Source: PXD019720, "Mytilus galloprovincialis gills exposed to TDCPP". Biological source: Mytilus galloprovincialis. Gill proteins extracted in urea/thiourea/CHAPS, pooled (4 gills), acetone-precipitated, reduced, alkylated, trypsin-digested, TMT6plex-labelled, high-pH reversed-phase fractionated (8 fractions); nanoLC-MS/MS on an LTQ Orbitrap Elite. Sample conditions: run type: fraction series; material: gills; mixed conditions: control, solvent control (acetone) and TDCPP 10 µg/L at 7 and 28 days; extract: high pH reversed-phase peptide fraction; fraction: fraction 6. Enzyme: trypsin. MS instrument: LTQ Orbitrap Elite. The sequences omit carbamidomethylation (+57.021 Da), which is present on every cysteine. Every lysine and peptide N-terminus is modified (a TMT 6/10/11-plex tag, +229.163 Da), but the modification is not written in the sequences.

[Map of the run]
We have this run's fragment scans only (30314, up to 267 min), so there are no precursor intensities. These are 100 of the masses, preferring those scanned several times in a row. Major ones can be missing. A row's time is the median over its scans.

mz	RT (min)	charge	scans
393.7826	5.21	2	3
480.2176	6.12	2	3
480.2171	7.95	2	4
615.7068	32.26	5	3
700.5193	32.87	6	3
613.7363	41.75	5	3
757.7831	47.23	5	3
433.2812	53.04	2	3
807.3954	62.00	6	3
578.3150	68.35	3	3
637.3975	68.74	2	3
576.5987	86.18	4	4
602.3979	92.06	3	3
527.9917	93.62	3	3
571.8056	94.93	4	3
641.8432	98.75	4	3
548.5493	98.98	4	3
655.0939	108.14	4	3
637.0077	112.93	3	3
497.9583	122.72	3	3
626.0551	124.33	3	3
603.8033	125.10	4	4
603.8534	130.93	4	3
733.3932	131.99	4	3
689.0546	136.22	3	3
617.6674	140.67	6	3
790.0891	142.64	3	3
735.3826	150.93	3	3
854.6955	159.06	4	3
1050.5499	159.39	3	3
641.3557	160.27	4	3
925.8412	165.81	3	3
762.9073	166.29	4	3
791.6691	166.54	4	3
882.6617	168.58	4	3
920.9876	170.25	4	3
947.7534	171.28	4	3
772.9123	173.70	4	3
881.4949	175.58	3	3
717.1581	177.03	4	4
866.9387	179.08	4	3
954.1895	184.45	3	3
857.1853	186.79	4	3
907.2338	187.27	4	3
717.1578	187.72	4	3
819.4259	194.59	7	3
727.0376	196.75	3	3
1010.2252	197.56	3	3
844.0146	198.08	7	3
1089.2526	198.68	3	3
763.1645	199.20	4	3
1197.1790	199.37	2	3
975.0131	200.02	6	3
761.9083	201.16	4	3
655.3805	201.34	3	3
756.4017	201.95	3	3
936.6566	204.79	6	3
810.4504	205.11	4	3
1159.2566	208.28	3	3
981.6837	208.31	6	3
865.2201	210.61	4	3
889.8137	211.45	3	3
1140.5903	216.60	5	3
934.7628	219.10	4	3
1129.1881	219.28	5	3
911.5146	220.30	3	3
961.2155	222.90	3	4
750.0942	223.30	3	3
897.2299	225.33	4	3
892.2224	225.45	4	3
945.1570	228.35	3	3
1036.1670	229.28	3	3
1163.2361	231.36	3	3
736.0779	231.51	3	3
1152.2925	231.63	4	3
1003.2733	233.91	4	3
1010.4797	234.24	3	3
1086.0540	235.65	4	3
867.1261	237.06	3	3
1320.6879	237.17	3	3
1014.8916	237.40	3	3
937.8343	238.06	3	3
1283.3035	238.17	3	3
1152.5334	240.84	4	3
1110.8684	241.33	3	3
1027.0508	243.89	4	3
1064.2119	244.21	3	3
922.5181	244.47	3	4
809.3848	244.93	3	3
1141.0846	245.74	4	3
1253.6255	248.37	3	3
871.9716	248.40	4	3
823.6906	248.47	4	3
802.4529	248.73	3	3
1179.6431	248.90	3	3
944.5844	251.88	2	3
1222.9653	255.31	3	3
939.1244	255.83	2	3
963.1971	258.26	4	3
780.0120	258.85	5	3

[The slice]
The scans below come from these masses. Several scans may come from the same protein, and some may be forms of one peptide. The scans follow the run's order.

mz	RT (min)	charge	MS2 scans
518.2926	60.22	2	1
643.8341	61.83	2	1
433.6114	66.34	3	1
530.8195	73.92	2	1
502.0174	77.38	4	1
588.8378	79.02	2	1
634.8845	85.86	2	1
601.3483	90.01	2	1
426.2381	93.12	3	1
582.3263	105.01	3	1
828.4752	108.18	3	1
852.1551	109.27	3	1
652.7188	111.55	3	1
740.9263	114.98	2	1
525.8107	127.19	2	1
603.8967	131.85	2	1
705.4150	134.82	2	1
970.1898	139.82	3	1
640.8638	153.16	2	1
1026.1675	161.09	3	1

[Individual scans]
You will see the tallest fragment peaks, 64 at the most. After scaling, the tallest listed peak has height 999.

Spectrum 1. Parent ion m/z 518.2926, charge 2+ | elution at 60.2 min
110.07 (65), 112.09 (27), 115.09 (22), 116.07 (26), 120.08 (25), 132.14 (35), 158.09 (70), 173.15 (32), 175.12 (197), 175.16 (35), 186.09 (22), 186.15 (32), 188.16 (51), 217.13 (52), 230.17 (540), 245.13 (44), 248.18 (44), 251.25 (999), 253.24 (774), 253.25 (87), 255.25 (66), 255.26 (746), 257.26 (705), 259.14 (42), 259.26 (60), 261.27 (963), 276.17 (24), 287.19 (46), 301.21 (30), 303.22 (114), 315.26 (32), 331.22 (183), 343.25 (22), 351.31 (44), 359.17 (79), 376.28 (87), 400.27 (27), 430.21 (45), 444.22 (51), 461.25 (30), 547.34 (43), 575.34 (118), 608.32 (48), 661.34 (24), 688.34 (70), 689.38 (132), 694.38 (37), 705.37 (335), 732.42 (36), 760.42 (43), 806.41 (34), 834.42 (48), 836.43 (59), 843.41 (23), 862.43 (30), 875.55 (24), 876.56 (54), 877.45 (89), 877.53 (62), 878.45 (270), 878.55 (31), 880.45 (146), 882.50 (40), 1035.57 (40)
Matched peaks:
  175.12 y1
  276.17 y2
  461.25 y4
  608.32 y5
  705.37 y6
  331.22 b1
  575.34 b3
  689.38 b4
  760.42 b5
  158.09 y1-NH3
  259.14 y2-NH3
  444.22 y4-NH3
  688.34 y6-NH3
  303.22 a1
  400.27 a2
  547.34 a3
  732.42 a5
  1035.57 precursor
  112.09 R-NH3 immonium
  120.08 F immonium
  230.17 tag ion
Sequence: TPFNATR (prob. 99%)
Source protein: protein-tyrosine-phosphatase (MGAL_10B073962, A0A8B6CTK1)

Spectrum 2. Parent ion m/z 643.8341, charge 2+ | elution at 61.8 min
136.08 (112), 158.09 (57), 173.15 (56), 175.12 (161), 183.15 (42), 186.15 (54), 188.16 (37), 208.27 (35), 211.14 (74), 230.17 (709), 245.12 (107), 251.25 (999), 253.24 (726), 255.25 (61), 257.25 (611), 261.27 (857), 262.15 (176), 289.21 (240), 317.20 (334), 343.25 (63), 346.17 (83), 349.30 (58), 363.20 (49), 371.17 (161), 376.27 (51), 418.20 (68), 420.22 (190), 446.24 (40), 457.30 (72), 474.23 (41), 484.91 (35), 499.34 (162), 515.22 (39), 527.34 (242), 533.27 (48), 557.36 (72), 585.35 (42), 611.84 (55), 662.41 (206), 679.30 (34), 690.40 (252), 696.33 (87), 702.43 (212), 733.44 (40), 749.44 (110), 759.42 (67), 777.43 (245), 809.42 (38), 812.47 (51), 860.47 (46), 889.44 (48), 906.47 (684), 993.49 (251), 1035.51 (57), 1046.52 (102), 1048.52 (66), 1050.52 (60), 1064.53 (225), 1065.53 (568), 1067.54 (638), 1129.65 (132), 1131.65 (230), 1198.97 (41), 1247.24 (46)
Matched peaks:
  175.12 y1
  262.15 y2
  363.20 y3
  317.20 b1
  527.34 b3
  690.40 b4
  777.43 b5
  158.09 y1-NH3
  245.12 y2-NH3
  346.17 y3-NH3
  446.24 y4-CH4SO
  533.27 y5-CH4SO
  696.33 y6-CH4SO
  809.42 y7-CH4SO
  906.47 y8-CH4SO
  759.42 b5-H2O
  860.47 b6-CH4SO
  289.21 a1
  499.34 a3
  662.41 a4
  749.44 a5
  611.84 precursor-CH4SO^2
  136.08 Y immonium
  230.17 tag ion
Sequence: SPLYSM(ox)TSR (prob. 99%)
Source protein: Outer dense fiber protein 3 (MGAL_10B080979, A0A8B6DGA0)

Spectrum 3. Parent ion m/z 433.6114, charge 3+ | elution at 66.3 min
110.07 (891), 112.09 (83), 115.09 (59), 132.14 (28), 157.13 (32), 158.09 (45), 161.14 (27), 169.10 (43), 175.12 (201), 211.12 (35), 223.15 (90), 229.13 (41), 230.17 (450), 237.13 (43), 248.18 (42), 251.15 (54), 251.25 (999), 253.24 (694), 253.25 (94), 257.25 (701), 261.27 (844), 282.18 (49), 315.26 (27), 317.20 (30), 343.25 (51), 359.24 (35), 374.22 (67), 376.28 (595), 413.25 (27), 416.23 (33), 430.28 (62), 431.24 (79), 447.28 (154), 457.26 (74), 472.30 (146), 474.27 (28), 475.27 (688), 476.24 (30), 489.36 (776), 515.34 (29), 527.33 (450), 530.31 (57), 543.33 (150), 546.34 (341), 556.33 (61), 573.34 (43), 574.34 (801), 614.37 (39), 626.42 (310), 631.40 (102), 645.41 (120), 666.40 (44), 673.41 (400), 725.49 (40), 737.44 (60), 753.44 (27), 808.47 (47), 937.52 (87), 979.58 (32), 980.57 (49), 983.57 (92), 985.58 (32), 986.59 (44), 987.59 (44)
Matched peaks:
  376.28 y1
  489.36 y2
  626.42 y3
  725.49 y4
  317.20 b1
  374.22 b2
  475.27 b3
  574.34 b4
  673.41 b5
  457.26 b3-H2O
  556.33 b4-H2O
  447.28 a3
  546.34 a4
  645.41 a5
  223.15 internal-HL-CO
  237.13 internal-VH
  251.15 internal-HL
  110.07 H immonium
  230.17 tag ion
Sequence: SGTVVHLK (prob. 99%)
Source protein: protein-tyrosine-phosphatase (MGAL_10B073962, A0A8B6CTK1)
Likely also present: LEAARPALAR, 3+, precursor 432.94. Ions: y1 175.12, y3 359.24, y4 430.28, b2 472.30, y5 527.33, b3 543.33, b4 614.37

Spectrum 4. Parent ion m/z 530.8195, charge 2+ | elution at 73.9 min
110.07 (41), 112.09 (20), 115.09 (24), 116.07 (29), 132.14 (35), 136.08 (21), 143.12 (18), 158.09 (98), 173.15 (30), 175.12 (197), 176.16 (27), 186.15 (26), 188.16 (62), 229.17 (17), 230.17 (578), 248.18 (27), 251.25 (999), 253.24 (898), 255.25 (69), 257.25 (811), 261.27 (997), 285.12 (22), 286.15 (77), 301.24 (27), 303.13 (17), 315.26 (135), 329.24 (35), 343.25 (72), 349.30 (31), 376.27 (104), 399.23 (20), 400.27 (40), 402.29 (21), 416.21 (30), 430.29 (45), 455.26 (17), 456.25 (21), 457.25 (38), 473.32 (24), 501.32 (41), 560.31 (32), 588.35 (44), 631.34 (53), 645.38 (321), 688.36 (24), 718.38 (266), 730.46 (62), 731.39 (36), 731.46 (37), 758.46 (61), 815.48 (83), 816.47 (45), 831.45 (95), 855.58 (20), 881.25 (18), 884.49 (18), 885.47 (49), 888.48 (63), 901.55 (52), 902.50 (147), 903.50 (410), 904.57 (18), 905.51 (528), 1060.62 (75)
Matched peaks:
  175.12 y1
  560.31 y6
  631.34 y7
  718.38 y8
  343.25 b1
  430.29 b2
  501.32 b3
  588.35 b4
  645.38 b5
  758.46 b6
  815.48 b7
  158.09 y1-NH3
  286.15 y3-NH3
  399.23 y4-NH3
  456.25 y5-NH3
  315.26 a1
  402.29 a2
  473.32 a3
  730.46 a6
  112.09 R-NH3 immonium
  230.17 tag ion
Sequence: ISASGLGAR (prob. 99%)
Source protein: protein-tyrosine-phosphatase (MGAL_10B073962, A0A8B6CTK1)

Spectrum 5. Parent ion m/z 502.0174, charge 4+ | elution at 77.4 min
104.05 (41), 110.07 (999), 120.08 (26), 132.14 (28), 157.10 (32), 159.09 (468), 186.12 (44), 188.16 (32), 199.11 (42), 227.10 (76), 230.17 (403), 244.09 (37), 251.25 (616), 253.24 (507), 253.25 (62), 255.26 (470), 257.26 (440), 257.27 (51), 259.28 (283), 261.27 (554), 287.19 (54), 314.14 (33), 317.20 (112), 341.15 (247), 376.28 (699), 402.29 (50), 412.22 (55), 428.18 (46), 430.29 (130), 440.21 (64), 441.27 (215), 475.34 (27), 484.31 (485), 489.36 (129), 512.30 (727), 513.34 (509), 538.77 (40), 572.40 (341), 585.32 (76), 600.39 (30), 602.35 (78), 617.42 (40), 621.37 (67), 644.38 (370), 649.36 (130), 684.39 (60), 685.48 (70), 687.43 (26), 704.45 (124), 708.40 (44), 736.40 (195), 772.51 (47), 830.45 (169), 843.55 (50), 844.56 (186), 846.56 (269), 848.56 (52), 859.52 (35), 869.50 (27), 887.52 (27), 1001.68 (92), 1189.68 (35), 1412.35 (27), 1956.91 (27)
Matched peaks:
  376.28 y1
  513.34 y2
  644.38 y3
  830.45 y4
  287.19 b1
  441.27 b3
  512.30 b4
  649.36 b5
  736.40 b6
  538.77 b9^2
  484.31 a4
  621.37 a5
  708.40 a6
  199.11 internal-PE-CO
  227.10 internal-PE
  244.09 internal-EN
  314.14 internal-SPE
  341.15 internal-PEN
  428.18 internal-SPEN
  440.21 internal-PENV
  104.05 M immonium
  110.07 H immonium
  159.09 W immonium
  230.17 tag ion
Sequence: GPGAHSPENVWMHK (prob. 99%)
Source protein: Outer dense fiber protein 3 (MGAL_10B080979, A0A8B6DGA0)

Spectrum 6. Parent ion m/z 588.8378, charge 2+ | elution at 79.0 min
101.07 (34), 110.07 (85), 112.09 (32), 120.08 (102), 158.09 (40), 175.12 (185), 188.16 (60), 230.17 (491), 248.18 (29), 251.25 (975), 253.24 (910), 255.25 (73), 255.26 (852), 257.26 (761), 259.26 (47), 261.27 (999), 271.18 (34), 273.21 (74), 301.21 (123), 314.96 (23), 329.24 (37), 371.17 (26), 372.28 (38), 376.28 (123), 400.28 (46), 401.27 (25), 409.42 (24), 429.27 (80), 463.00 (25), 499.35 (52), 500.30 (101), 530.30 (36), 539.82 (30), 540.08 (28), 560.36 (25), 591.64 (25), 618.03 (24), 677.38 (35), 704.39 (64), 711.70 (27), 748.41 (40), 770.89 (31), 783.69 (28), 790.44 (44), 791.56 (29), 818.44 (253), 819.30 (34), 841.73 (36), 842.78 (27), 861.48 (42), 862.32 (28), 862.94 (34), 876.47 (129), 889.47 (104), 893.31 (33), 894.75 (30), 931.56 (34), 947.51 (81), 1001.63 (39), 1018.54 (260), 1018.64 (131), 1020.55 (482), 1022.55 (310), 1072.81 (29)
Matched peaks:
  175.12 y1
  530.30 y5
  677.38 y6
  748.41 y7
  876.47 y8
  301.21 b1
  429.27 b2
  500.30 b3
  704.39 b5
  818.44 b6
  889.47 b7
  158.09 y1-NH3
  271.18 y2-NH3
  273.21 a1
  401.27 a2
  790.44 a6
  861.48 a7
  101.07 Q immonium
  112.09 R-NH3 immonium
  120.08 F immonium
  230.17 tag ion
Sequence: AQAFGNAIR (prob. 99%)
Source protein: Intraflagellar transport protein 140 (MGAL_10B061894, A0A8B6CC91)

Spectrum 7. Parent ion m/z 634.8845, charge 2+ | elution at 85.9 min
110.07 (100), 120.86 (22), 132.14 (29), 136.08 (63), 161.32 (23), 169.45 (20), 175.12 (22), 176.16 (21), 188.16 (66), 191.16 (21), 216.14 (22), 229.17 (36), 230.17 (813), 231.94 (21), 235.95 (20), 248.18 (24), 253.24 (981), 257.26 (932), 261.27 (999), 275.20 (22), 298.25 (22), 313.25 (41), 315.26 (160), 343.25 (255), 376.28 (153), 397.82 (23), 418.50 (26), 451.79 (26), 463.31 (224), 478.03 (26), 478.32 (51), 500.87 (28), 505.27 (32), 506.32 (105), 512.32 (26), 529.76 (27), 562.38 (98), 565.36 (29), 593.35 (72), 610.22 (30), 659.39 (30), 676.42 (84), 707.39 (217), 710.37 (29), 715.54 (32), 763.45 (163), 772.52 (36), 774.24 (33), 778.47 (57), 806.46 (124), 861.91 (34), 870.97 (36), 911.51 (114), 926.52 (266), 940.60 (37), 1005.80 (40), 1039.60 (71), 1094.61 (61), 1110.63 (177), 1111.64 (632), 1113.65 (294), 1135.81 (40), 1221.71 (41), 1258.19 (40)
Matched peaks:
  376.28 y1
  463.31 y2
  562.38 y3
  676.42 y4
  763.45 y5
  926.52 y6
  343.25 b1
  506.32 b2
  593.35 b3
  707.39 b4
  806.46 b5
  659.39 y4-NH3
  315.26 a1
  478.32 a2
  565.36 a3
  778.47 a5
  136.08 Y immonium
  230.17 tag ion
Sequence: LYSNVSK (prob. 99%)
Source protein: Biogenesis of lysosome-related organelles complex 1 subunit 7 (MGAL_10B049821, A0A8B6GU05)

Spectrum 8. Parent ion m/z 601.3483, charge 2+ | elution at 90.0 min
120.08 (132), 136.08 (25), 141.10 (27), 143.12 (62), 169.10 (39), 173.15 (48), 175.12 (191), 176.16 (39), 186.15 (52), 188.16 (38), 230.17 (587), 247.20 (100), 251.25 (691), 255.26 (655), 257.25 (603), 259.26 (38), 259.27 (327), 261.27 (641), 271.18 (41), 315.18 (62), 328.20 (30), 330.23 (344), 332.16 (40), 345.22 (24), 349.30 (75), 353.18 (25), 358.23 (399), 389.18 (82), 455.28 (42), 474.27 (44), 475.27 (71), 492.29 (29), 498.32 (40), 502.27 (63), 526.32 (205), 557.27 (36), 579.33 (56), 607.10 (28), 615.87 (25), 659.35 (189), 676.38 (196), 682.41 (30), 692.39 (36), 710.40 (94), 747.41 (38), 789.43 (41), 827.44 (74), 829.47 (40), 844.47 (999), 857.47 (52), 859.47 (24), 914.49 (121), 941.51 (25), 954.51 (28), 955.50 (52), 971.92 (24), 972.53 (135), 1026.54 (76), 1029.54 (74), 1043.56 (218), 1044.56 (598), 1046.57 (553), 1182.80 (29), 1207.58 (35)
Matched peaks:
  175.12 y1
  345.22 y3
  492.29 y4
  579.33 y5
  676.38 y6
  747.41 y7
  844.47 y8
  358.23 b1
  455.28 b2
  526.32 b3
  710.40 b5
  857.47 b6
  914.49 b7
  271.18 y2-NH3
  328.20 y3-NH3
  475.27 y4-NH3
  659.35 y6-NH3
  827.44 y8-NH3
  692.39 b5-H2O
  330.23 a1
  498.32 a3
  682.41 a5
  829.47 a6
  332.16 internal-PSF
  353.18 internal-PAPS
  389.18 internal-PSFG
  502.27 internal-PSFGI
  557.27 internal-PAPSFG
  120.08 F immonium
  230.17 tag ion
Sequence: QPAPSFGIR (prob. 99%)
Source protein: Outer dense fiber protein 3 (MGAL_10B080979, A0A8B6DGA0)

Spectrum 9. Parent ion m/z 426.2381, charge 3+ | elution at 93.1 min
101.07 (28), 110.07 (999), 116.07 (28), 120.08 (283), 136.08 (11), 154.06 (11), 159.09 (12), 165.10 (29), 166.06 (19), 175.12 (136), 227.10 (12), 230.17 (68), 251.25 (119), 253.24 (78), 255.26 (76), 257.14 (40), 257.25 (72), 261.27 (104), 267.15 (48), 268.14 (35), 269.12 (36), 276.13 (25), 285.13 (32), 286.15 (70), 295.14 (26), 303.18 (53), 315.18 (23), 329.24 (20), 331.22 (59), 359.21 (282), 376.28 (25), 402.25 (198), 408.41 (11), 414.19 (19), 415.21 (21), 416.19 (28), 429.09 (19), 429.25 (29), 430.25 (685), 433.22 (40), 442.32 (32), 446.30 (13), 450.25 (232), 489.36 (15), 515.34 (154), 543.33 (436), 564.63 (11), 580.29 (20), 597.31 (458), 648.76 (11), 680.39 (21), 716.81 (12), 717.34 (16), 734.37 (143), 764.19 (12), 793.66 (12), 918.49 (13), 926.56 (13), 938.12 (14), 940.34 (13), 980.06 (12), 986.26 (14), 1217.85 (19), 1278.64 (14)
Matched peaks:
  175.12 y1
  303.18 y2
  450.25 y3
  597.31 y4
  734.37 y5
  918.49 y7
  359.21 b1
  430.25 b2
  543.33 b3
  680.39 b4
  286.15 y2-NH3
  433.22 y3-NH3
  580.29 y4-NH3
  717.34 y5-NH3
  331.22 a1
  402.25 a2
  515.34 a3
  257.14 internal-HF-CO
  267.15 internal-FF-CO
  276.13 internal-FQ
  285.13 internal-HF
  295.14 internal-FF
  101.07 Q immonium
  110.07 H immonium
  120.08 F immonium
  230.17 tag ion
Sequence: EAIHFFQR (prob. 99%)
Source protein: Intraflagellar transport protein 140 (MGAL_10B061894, A0A8B6CC91)

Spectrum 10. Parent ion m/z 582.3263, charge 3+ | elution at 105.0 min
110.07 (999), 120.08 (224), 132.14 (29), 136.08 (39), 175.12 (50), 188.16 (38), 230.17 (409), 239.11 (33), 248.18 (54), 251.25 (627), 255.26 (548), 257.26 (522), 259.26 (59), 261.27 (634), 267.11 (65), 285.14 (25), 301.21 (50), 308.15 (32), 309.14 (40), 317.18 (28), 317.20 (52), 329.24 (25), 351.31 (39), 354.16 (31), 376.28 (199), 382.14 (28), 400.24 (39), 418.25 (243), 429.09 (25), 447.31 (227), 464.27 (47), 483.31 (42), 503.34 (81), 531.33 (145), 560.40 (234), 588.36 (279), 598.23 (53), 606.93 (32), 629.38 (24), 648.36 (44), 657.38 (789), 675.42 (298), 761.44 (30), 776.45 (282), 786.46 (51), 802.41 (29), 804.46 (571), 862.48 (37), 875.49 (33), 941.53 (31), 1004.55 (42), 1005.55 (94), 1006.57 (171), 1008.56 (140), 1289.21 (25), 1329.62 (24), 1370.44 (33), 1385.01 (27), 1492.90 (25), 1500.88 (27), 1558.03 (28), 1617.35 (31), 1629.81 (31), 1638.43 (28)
Matched peaks:
  376.28 y1
  447.31 y2
  560.40 y3
  675.42 y4
  941.53 y6
  317.20 b1
  418.25 b2
  531.33 b3
  588.36 b4
  657.38 b5
  786.46 y5-H2O
  400.24 b2-H2O
  503.34 a3
  629.38 a5
  239.11 internal-HE-CO
  267.11 internal-HE
  285.14 internal-FH
  354.16 internal-S(-h2o)FH
  382.14 internal-HED
  110.07 H immonium
  120.08 F immonium
  230.17 tag ion
Sequence: STIGS(-h2o)FHEDLAK (prob. 90%)
Source protein: Outer dense fiber protein 3 (MGAL_10B080979, A0A8B6DGA0)

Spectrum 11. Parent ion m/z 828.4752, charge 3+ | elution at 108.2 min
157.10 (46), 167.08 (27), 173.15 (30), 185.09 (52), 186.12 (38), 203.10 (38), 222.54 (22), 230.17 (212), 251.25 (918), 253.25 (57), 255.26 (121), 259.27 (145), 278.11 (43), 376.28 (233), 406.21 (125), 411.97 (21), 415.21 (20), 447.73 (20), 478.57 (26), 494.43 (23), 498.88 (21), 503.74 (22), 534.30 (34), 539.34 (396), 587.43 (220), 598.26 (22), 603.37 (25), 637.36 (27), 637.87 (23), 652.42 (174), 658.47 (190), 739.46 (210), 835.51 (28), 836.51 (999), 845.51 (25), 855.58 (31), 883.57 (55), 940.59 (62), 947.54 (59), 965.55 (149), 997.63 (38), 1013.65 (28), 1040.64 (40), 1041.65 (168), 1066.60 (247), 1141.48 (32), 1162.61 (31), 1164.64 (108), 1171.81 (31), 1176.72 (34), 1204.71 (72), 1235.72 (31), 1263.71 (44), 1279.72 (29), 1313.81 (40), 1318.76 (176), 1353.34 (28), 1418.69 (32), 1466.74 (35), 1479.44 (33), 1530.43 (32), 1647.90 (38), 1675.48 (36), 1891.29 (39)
Matched peaks:
  376.28 y1
  539.34 y2
  652.42 y3
  739.46 y4
  836.51 y5
  965.55 y6
  1066.60 y7
  1279.72 y9
  587.43 b1
  658.47 b2
  883.57 b5
  940.59 b6
  1041.65 b7
  1204.71 b8
  1318.76 b9
  1647.90 b12
  947.54 y6-H2O
  855.58 a5
  1013.65 a7
  1176.72 a8
  157.10 internal-PS-CO
  167.08 internal-PS-H2O
  185.09 internal-PS
  278.11 internal-YN
  230.17 tag ion
Sequence: KAPGAGTYNVTEPSIYK (prob. 99%)
Source protein: Outer dense fiber protein 3 (MGAL_10B080979, A0A8B6DGA0)

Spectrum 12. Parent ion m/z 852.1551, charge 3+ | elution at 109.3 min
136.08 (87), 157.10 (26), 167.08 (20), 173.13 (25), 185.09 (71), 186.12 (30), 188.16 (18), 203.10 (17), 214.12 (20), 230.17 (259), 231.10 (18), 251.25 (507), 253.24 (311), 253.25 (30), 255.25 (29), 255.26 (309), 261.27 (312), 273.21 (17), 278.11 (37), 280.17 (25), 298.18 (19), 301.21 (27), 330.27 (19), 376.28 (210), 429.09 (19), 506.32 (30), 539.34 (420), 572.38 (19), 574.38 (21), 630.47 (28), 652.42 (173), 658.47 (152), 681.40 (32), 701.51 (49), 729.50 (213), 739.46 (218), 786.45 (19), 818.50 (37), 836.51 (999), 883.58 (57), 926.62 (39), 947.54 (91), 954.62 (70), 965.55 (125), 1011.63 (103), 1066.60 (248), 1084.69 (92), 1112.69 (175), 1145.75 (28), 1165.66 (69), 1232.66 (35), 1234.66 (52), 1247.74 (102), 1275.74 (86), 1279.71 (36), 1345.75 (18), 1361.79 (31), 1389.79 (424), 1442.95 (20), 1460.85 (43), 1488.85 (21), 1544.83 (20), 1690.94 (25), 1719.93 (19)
Relative to scan 11, the neutral mass is about 71.04 Da heavier. Shared peaks include that scan's y1, y2, y3, y4, y5, y6, y7 and y9. Shifted by that mass: scan 11's b1 to 658.47 (b2 here), b2 to 729.50 (b3 here), b5 to 954.62 (b6 here), b6 to 1011.63 (b7 here), b7 to 1112.69 (b8 here).
Matched peaks:
  376.28 y1
  539.34 y2
  652.42 y3
  739.46 y4
  836.51 y5
  965.55 y6
  1066.60 y7
  1165.66 y8
  1279.71 y9
  301.21 b1
  658.47 b2
  729.50 b3
  883.58 b5
  954.62 b6
  1011.63 b7
  506.32 b7^2
  1112.69 b8
  1275.74 b9
  1389.79 b10
  1488.85 b11
  818.50 y5-H2O
  947.54 y6-H2O
  786.45 b12-H2O^2
  273.21 a1
  630.47 a2
  701.51 a3
  926.62 a6
  1084.69 a8
  1361.79 a10
  157.10 internal-PS-CO
  167.08 internal-PS-H2O
  185.09 internal-PS
  186.12 internal-NV-CO
  203.10 internal-TE-CO
  214.12 internal-NV
  231.10 internal-TE
  278.11 internal-YN
  280.17 internal-PSI-H2O
  298.18 internal-PSI
  136.08 Y immonium
  230.17 tag ion
Sequence: AKAPGAGTYNVTEPSIYK (prob. 99%)
Source protein: Outer dense fiber protein 3 (MGAL_10B080979, A0A8B6DGA0)

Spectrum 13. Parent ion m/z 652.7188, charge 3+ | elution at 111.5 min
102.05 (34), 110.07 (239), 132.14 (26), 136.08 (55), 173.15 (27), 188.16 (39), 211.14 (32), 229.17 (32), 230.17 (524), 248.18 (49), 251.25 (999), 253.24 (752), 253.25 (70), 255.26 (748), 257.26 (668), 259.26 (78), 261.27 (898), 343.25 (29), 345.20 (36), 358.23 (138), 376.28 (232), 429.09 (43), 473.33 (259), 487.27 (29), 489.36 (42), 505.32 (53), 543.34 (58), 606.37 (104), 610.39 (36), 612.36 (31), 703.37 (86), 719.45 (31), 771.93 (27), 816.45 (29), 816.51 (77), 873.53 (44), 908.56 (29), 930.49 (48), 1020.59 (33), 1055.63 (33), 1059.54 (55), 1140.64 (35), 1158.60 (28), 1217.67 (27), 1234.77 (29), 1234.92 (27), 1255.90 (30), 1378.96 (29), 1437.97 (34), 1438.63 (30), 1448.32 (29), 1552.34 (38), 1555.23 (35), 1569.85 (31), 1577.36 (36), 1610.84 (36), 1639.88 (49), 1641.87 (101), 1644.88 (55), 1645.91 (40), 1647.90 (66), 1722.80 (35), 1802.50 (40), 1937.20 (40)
Matched peaks:
  376.28 y1
  505.32 y2
  606.37 y3
  719.45 y4
  816.51 y5
  873.53 y6
  1020.59 y7
  1140.64 b6
  102.05 E immonium
  136.08 Y immonium
  230.17 tag ion
Sequence: GKYEFGPITEK (prob. 90%)
Source protein: Amine sulfotransferase (MGAL_10B017526, A0A8B6EVB8)

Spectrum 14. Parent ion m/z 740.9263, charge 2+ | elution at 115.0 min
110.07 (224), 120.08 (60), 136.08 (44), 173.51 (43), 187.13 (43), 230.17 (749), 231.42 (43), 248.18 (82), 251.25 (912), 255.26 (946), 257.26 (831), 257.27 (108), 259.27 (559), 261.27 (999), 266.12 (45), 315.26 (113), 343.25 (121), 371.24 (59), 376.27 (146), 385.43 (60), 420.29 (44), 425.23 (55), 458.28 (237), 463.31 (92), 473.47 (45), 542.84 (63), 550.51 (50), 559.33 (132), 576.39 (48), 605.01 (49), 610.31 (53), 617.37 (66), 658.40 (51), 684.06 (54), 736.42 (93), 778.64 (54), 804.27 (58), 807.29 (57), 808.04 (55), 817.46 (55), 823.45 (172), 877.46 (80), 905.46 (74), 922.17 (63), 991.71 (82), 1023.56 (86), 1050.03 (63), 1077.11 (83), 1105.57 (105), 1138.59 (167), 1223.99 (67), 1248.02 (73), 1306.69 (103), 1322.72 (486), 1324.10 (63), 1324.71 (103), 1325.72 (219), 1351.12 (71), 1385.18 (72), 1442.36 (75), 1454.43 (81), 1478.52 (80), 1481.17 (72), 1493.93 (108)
Matched peaks:
  376.27 y1
  463.31 y2
  576.39 y3
  736.42 y4
  823.45 y5
  1023.56 y7
  1138.59 y8
  343.25 b1
  458.28 b2
  559.33 b3
  658.40 b4
  905.46 b6
  1105.57 b8
  315.26 a1
  877.46 a6
  230.17 tag ion
Sequence: IDTVSCLSK (prob. 99%)
Source protein: Amine sulfotransferase (MGAL_10B017526, A0A8B6EVB8)

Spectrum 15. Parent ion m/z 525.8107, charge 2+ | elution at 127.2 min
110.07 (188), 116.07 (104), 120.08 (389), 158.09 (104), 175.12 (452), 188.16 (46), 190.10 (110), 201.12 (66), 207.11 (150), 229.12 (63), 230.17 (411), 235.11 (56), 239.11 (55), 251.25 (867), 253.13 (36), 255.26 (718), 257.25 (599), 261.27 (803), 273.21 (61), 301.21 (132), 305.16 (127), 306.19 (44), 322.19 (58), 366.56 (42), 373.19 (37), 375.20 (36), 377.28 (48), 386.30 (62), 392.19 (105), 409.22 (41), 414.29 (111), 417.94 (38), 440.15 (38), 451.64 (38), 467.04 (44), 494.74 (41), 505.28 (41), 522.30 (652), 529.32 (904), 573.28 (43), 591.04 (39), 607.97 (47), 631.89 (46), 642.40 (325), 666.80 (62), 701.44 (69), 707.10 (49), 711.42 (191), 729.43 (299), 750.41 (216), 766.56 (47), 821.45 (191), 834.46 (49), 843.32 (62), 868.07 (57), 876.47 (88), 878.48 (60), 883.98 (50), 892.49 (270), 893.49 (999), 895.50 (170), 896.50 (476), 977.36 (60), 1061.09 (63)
Matched peaks:
  175.12 y1
  322.19 y2
  409.22 y3
  522.30 y4
  750.41 y6
  301.21 b1
  414.29 b2
  529.32 b3
  642.40 b4
  729.43 b5
  158.09 y1-NH3
  305.16 y2-NH3
  392.19 y3-NH3
  505.28 y4-NH3
  711.42 b5-H2O
  273.21 a1
  386.30 a2
  701.44 a5
  120.08 F immonium
  230.17 tag ion
Sequence: ALDLSFR (prob. 98%)
Source protein: Intraflagellar transport protein 140 (MGAL_10B061894, A0A8B6CC91)

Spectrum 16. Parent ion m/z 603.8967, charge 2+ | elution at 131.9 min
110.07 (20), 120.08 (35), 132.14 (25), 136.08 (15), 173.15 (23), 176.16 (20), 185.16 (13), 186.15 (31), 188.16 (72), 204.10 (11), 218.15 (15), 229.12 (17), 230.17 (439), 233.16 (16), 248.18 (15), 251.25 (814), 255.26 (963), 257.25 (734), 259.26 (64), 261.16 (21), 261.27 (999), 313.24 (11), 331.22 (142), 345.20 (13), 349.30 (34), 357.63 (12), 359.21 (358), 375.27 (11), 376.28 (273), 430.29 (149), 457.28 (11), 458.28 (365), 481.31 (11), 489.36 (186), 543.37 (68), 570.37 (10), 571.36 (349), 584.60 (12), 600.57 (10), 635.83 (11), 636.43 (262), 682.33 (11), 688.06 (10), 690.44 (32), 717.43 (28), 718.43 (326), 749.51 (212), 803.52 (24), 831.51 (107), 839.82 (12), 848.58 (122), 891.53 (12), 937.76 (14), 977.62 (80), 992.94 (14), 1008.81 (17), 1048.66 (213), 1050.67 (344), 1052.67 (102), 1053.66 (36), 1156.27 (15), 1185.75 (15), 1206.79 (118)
Matched peaks: no assignments
Sequence: no reliable match

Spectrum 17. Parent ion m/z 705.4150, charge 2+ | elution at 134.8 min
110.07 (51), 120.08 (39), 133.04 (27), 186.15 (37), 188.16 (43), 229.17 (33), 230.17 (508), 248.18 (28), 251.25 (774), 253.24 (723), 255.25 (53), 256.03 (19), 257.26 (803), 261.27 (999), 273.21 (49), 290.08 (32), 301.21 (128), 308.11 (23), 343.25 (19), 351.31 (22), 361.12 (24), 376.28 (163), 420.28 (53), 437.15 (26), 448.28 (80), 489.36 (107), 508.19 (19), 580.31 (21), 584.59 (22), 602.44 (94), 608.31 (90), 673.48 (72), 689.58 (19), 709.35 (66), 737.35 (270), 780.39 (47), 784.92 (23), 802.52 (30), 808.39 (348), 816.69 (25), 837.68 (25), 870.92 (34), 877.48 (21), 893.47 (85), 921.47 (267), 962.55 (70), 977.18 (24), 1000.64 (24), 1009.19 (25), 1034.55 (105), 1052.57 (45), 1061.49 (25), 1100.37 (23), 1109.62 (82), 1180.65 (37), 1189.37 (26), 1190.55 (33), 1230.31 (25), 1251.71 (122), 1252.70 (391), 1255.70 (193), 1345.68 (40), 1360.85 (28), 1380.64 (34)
Matched peaks:
  376.28 y1
  489.36 y2
  602.44 y3
  673.48 y4
  802.52 y5
  962.55 y6
  1109.62 y7
  301.21 b1
  448.28 b2
  608.31 b3
  737.35 b4
  808.39 b5
  921.47 b6
  1034.55 b7
  273.21 a1
  420.28 a2
  580.31 a3
  709.35 a4
  780.39 a5
  893.47 a6
  361.12 internal-CEA
  437.15 internal-FCE
  508.19 internal-FCEA
  120.08 F immonium
  133.04 C(cam) immonium
  230.17 tag ion
Sequence: AFCEALLK (prob. 99%)
Source protein: 15-hydroxyprostaglandin dehydrogenase [NAD(+)] (MGAL_10B059740, A0A8B6EKZ9)

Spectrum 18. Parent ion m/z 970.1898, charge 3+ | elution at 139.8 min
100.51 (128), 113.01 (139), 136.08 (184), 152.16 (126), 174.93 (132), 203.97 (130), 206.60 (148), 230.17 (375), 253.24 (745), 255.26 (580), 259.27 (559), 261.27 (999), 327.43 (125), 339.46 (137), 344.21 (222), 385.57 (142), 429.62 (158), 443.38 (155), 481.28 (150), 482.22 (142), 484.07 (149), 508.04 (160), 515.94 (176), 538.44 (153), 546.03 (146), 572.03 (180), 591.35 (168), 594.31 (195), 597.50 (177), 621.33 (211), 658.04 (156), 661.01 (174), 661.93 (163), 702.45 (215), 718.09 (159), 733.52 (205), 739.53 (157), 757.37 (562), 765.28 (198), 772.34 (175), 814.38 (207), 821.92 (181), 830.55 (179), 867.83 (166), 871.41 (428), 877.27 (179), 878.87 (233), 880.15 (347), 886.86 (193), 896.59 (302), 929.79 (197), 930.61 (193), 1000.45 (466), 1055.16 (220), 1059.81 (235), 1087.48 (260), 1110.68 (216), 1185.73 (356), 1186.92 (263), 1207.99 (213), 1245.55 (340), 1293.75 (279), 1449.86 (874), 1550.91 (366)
Matched peaks:
  733.52 y2
  896.59 y3
  1110.68 y5
  1449.86 y8
  1550.91 y9
  344.21 b1
  594.31 b3
  757.37 b4
  814.38 b5
  871.41 b6
  1000.45 b7
  1087.48 b8
  1245.55 b10
  136.08 Y immonium
  230.17 tag ion
Sequence: NSYYGGESASITPLEDVYKK (prob. 99%)
Source protein: Rab GDP dissociation inhibitor (MGAL_10B006587, A0A8B6BG90)

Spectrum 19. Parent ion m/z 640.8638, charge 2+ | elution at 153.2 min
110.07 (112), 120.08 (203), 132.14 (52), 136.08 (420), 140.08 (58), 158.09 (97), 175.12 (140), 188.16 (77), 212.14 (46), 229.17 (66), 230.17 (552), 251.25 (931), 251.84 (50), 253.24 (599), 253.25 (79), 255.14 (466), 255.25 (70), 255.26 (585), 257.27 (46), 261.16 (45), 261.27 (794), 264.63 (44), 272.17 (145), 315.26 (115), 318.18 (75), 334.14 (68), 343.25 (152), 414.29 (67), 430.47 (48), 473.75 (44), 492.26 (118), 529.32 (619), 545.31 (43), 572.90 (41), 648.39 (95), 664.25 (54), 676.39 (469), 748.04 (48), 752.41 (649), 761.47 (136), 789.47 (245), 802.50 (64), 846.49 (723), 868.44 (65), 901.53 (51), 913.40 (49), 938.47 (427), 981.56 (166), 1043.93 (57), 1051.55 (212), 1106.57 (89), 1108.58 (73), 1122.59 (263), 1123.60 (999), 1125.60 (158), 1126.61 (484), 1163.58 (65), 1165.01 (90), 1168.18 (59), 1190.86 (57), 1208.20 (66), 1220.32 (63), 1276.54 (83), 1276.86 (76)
Matched peaks:
  175.12 y1
  272.17 y2
  492.26 y4
  752.41 y6
  938.47 y8
  343.25 b1
  414.29 b2
  529.32 b3
  676.39 b4
  789.47 b5
  846.49 b6
  158.09 y1-NH3
  255.14 y2-NH3
  315.26 a1
  648.39 a4
  761.47 a5
  318.18 internal-FIG
  334.14 internal-ADF
  120.08 F immonium
  136.08 Y immonium
  230.17 tag ion
Sequence: LADFIGYPR (prob. 99%)
Source protein: Amine sulfotransferase (MGAL_10B017526, A0A8B6EVB8)

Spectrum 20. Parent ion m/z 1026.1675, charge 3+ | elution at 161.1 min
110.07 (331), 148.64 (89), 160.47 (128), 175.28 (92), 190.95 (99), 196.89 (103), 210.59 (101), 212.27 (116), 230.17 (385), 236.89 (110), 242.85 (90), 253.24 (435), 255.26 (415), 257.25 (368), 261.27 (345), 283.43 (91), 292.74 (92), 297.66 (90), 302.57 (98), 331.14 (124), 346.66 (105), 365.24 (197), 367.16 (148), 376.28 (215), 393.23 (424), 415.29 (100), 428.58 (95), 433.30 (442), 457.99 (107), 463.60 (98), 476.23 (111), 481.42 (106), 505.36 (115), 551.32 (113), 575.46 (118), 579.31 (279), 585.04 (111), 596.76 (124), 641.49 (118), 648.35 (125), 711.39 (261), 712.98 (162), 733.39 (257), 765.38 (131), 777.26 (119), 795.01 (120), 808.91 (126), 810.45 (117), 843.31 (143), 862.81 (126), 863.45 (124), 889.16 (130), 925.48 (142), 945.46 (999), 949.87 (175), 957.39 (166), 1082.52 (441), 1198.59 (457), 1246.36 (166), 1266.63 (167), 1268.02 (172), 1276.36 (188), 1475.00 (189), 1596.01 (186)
Matched peaks:
  376.28 y1
  433.30 y2
  711.39 y4
  810.45 y5
  925.48 y6
  1198.59 y8
  393.23 b1
  579.31 b2
  733.39 b4
  945.46 b6
  1082.52 b7
  415.29 y2-H2O
  365.24 a1
  551.32 a2
  367.16 internal-PGPD
  110.07 H immonium
  230.17 tag ion
Sequence: YWPGPDHPENNLTQSWDVYDGK (prob. 99%)
Source protein: protein-tyrosine-phosphatase (MGAL_10B073962, A0A8B6CTK1)

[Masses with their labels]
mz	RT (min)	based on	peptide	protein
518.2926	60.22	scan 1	TPFNATR	protein-tyrosine-phosphatase (A0A8B6CTK1)
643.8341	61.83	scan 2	SPLYSM(ox)TSR	Outer dense fiber protein 3 (A0A8B6DGA0)
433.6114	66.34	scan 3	SGTVVHLK	protein-tyrosine-phosphatase (A0A8B6CTK1)
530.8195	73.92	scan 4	ISASGLGAR	protein-tyrosine-phosphatase (A0A8B6CTK1)
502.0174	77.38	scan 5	GPGAHSPENVWMHK	Outer dense fiber protein 3 (A0A8B6DGA0)
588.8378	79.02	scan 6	AQAFGNAIR	Intraflagellar transport protein 140 (A0A8B6CC91)
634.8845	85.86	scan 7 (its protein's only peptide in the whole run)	LYSNVSK	Biogenesis of lysosome-related organelles complex 1 subunit 7 (A0A8B6GU05) (rests on one peptide)
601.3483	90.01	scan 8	QPAPSFGIR	Outer dense fiber protein 3 (A0A8B6DGA0)
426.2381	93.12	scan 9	EAIHFFQR	Intraflagellar transport protein 140 (A0A8B6CC91)
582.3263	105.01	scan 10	STIGS(-h2o)FHEDLAK	Outer dense fiber protein 3 (A0A8B6DGA0)
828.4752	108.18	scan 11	KAPGAGTYNVTEPSIYK	Outer dense fiber protein 3 (A0A8B6DGA0)
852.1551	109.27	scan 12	AKAPGAGTYNVTEPSIYK	Outer dense fiber protein 3 (A0A8B6DGA0)
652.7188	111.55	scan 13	GKYEFGPITEK	Amine sulfotransferase (A0A8B6EVB8)
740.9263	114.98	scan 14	IDTVSCLSK	Amine sulfotransferase (A0A8B6EVB8)
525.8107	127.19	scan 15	ALDLSFR	Intraflagellar transport protein 140 (A0A8B6CC91)
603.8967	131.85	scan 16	no label	-
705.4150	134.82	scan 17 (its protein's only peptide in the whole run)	AFCEALLK	15-hydroxyprostaglandin dehydrogenase [NAD(+)] (A0A8B6EKZ9) (rests on one peptide)
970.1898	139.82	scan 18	NSYYGGESASITPLEDVYKK	Rab GDP dissociation inhibitor (A0A8B6BG90)
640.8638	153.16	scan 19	LADFIGYPR	Amine sulfotransferase (A0A8B6EVB8)
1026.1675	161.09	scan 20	YWPGPDHPENNLTQSWDVYDGK	protein-tyrosine-phosphatase (A0A8B6CTK1)

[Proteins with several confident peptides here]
- Scans 1, 3, 4 and 20: 4 peptides of protein-tyrosine-phosphatase (MGAL_10B073962, A0A8B6CTK1). These scans cover residues 72-95 and 232-253 of its 472 residues.
- Scans 2, 5, 8, 10, 11 and 12: 6 peptides of Outer dense fiber protein 3 (MGAL_10B080979, A0A8B6DGA0). These scans cover residues 164-191, 194-202, 214-227 and 230-238 of its 252 residues.
- Scans 6, 9 and 15: 3 peptides of Intraflagellar transport protein 140 (MGAL_10B061894, A0A8B6CC91). These scans cover residues 92-108 and 161-167 of its 531 residues.
- Scans 13, 14 and 19: 3 peptides of Amine sulfotransferase (MGAL_10B017526, A0A8B6EVB8). These scans cover residues 7-17 and 222-239 of its 318 residues.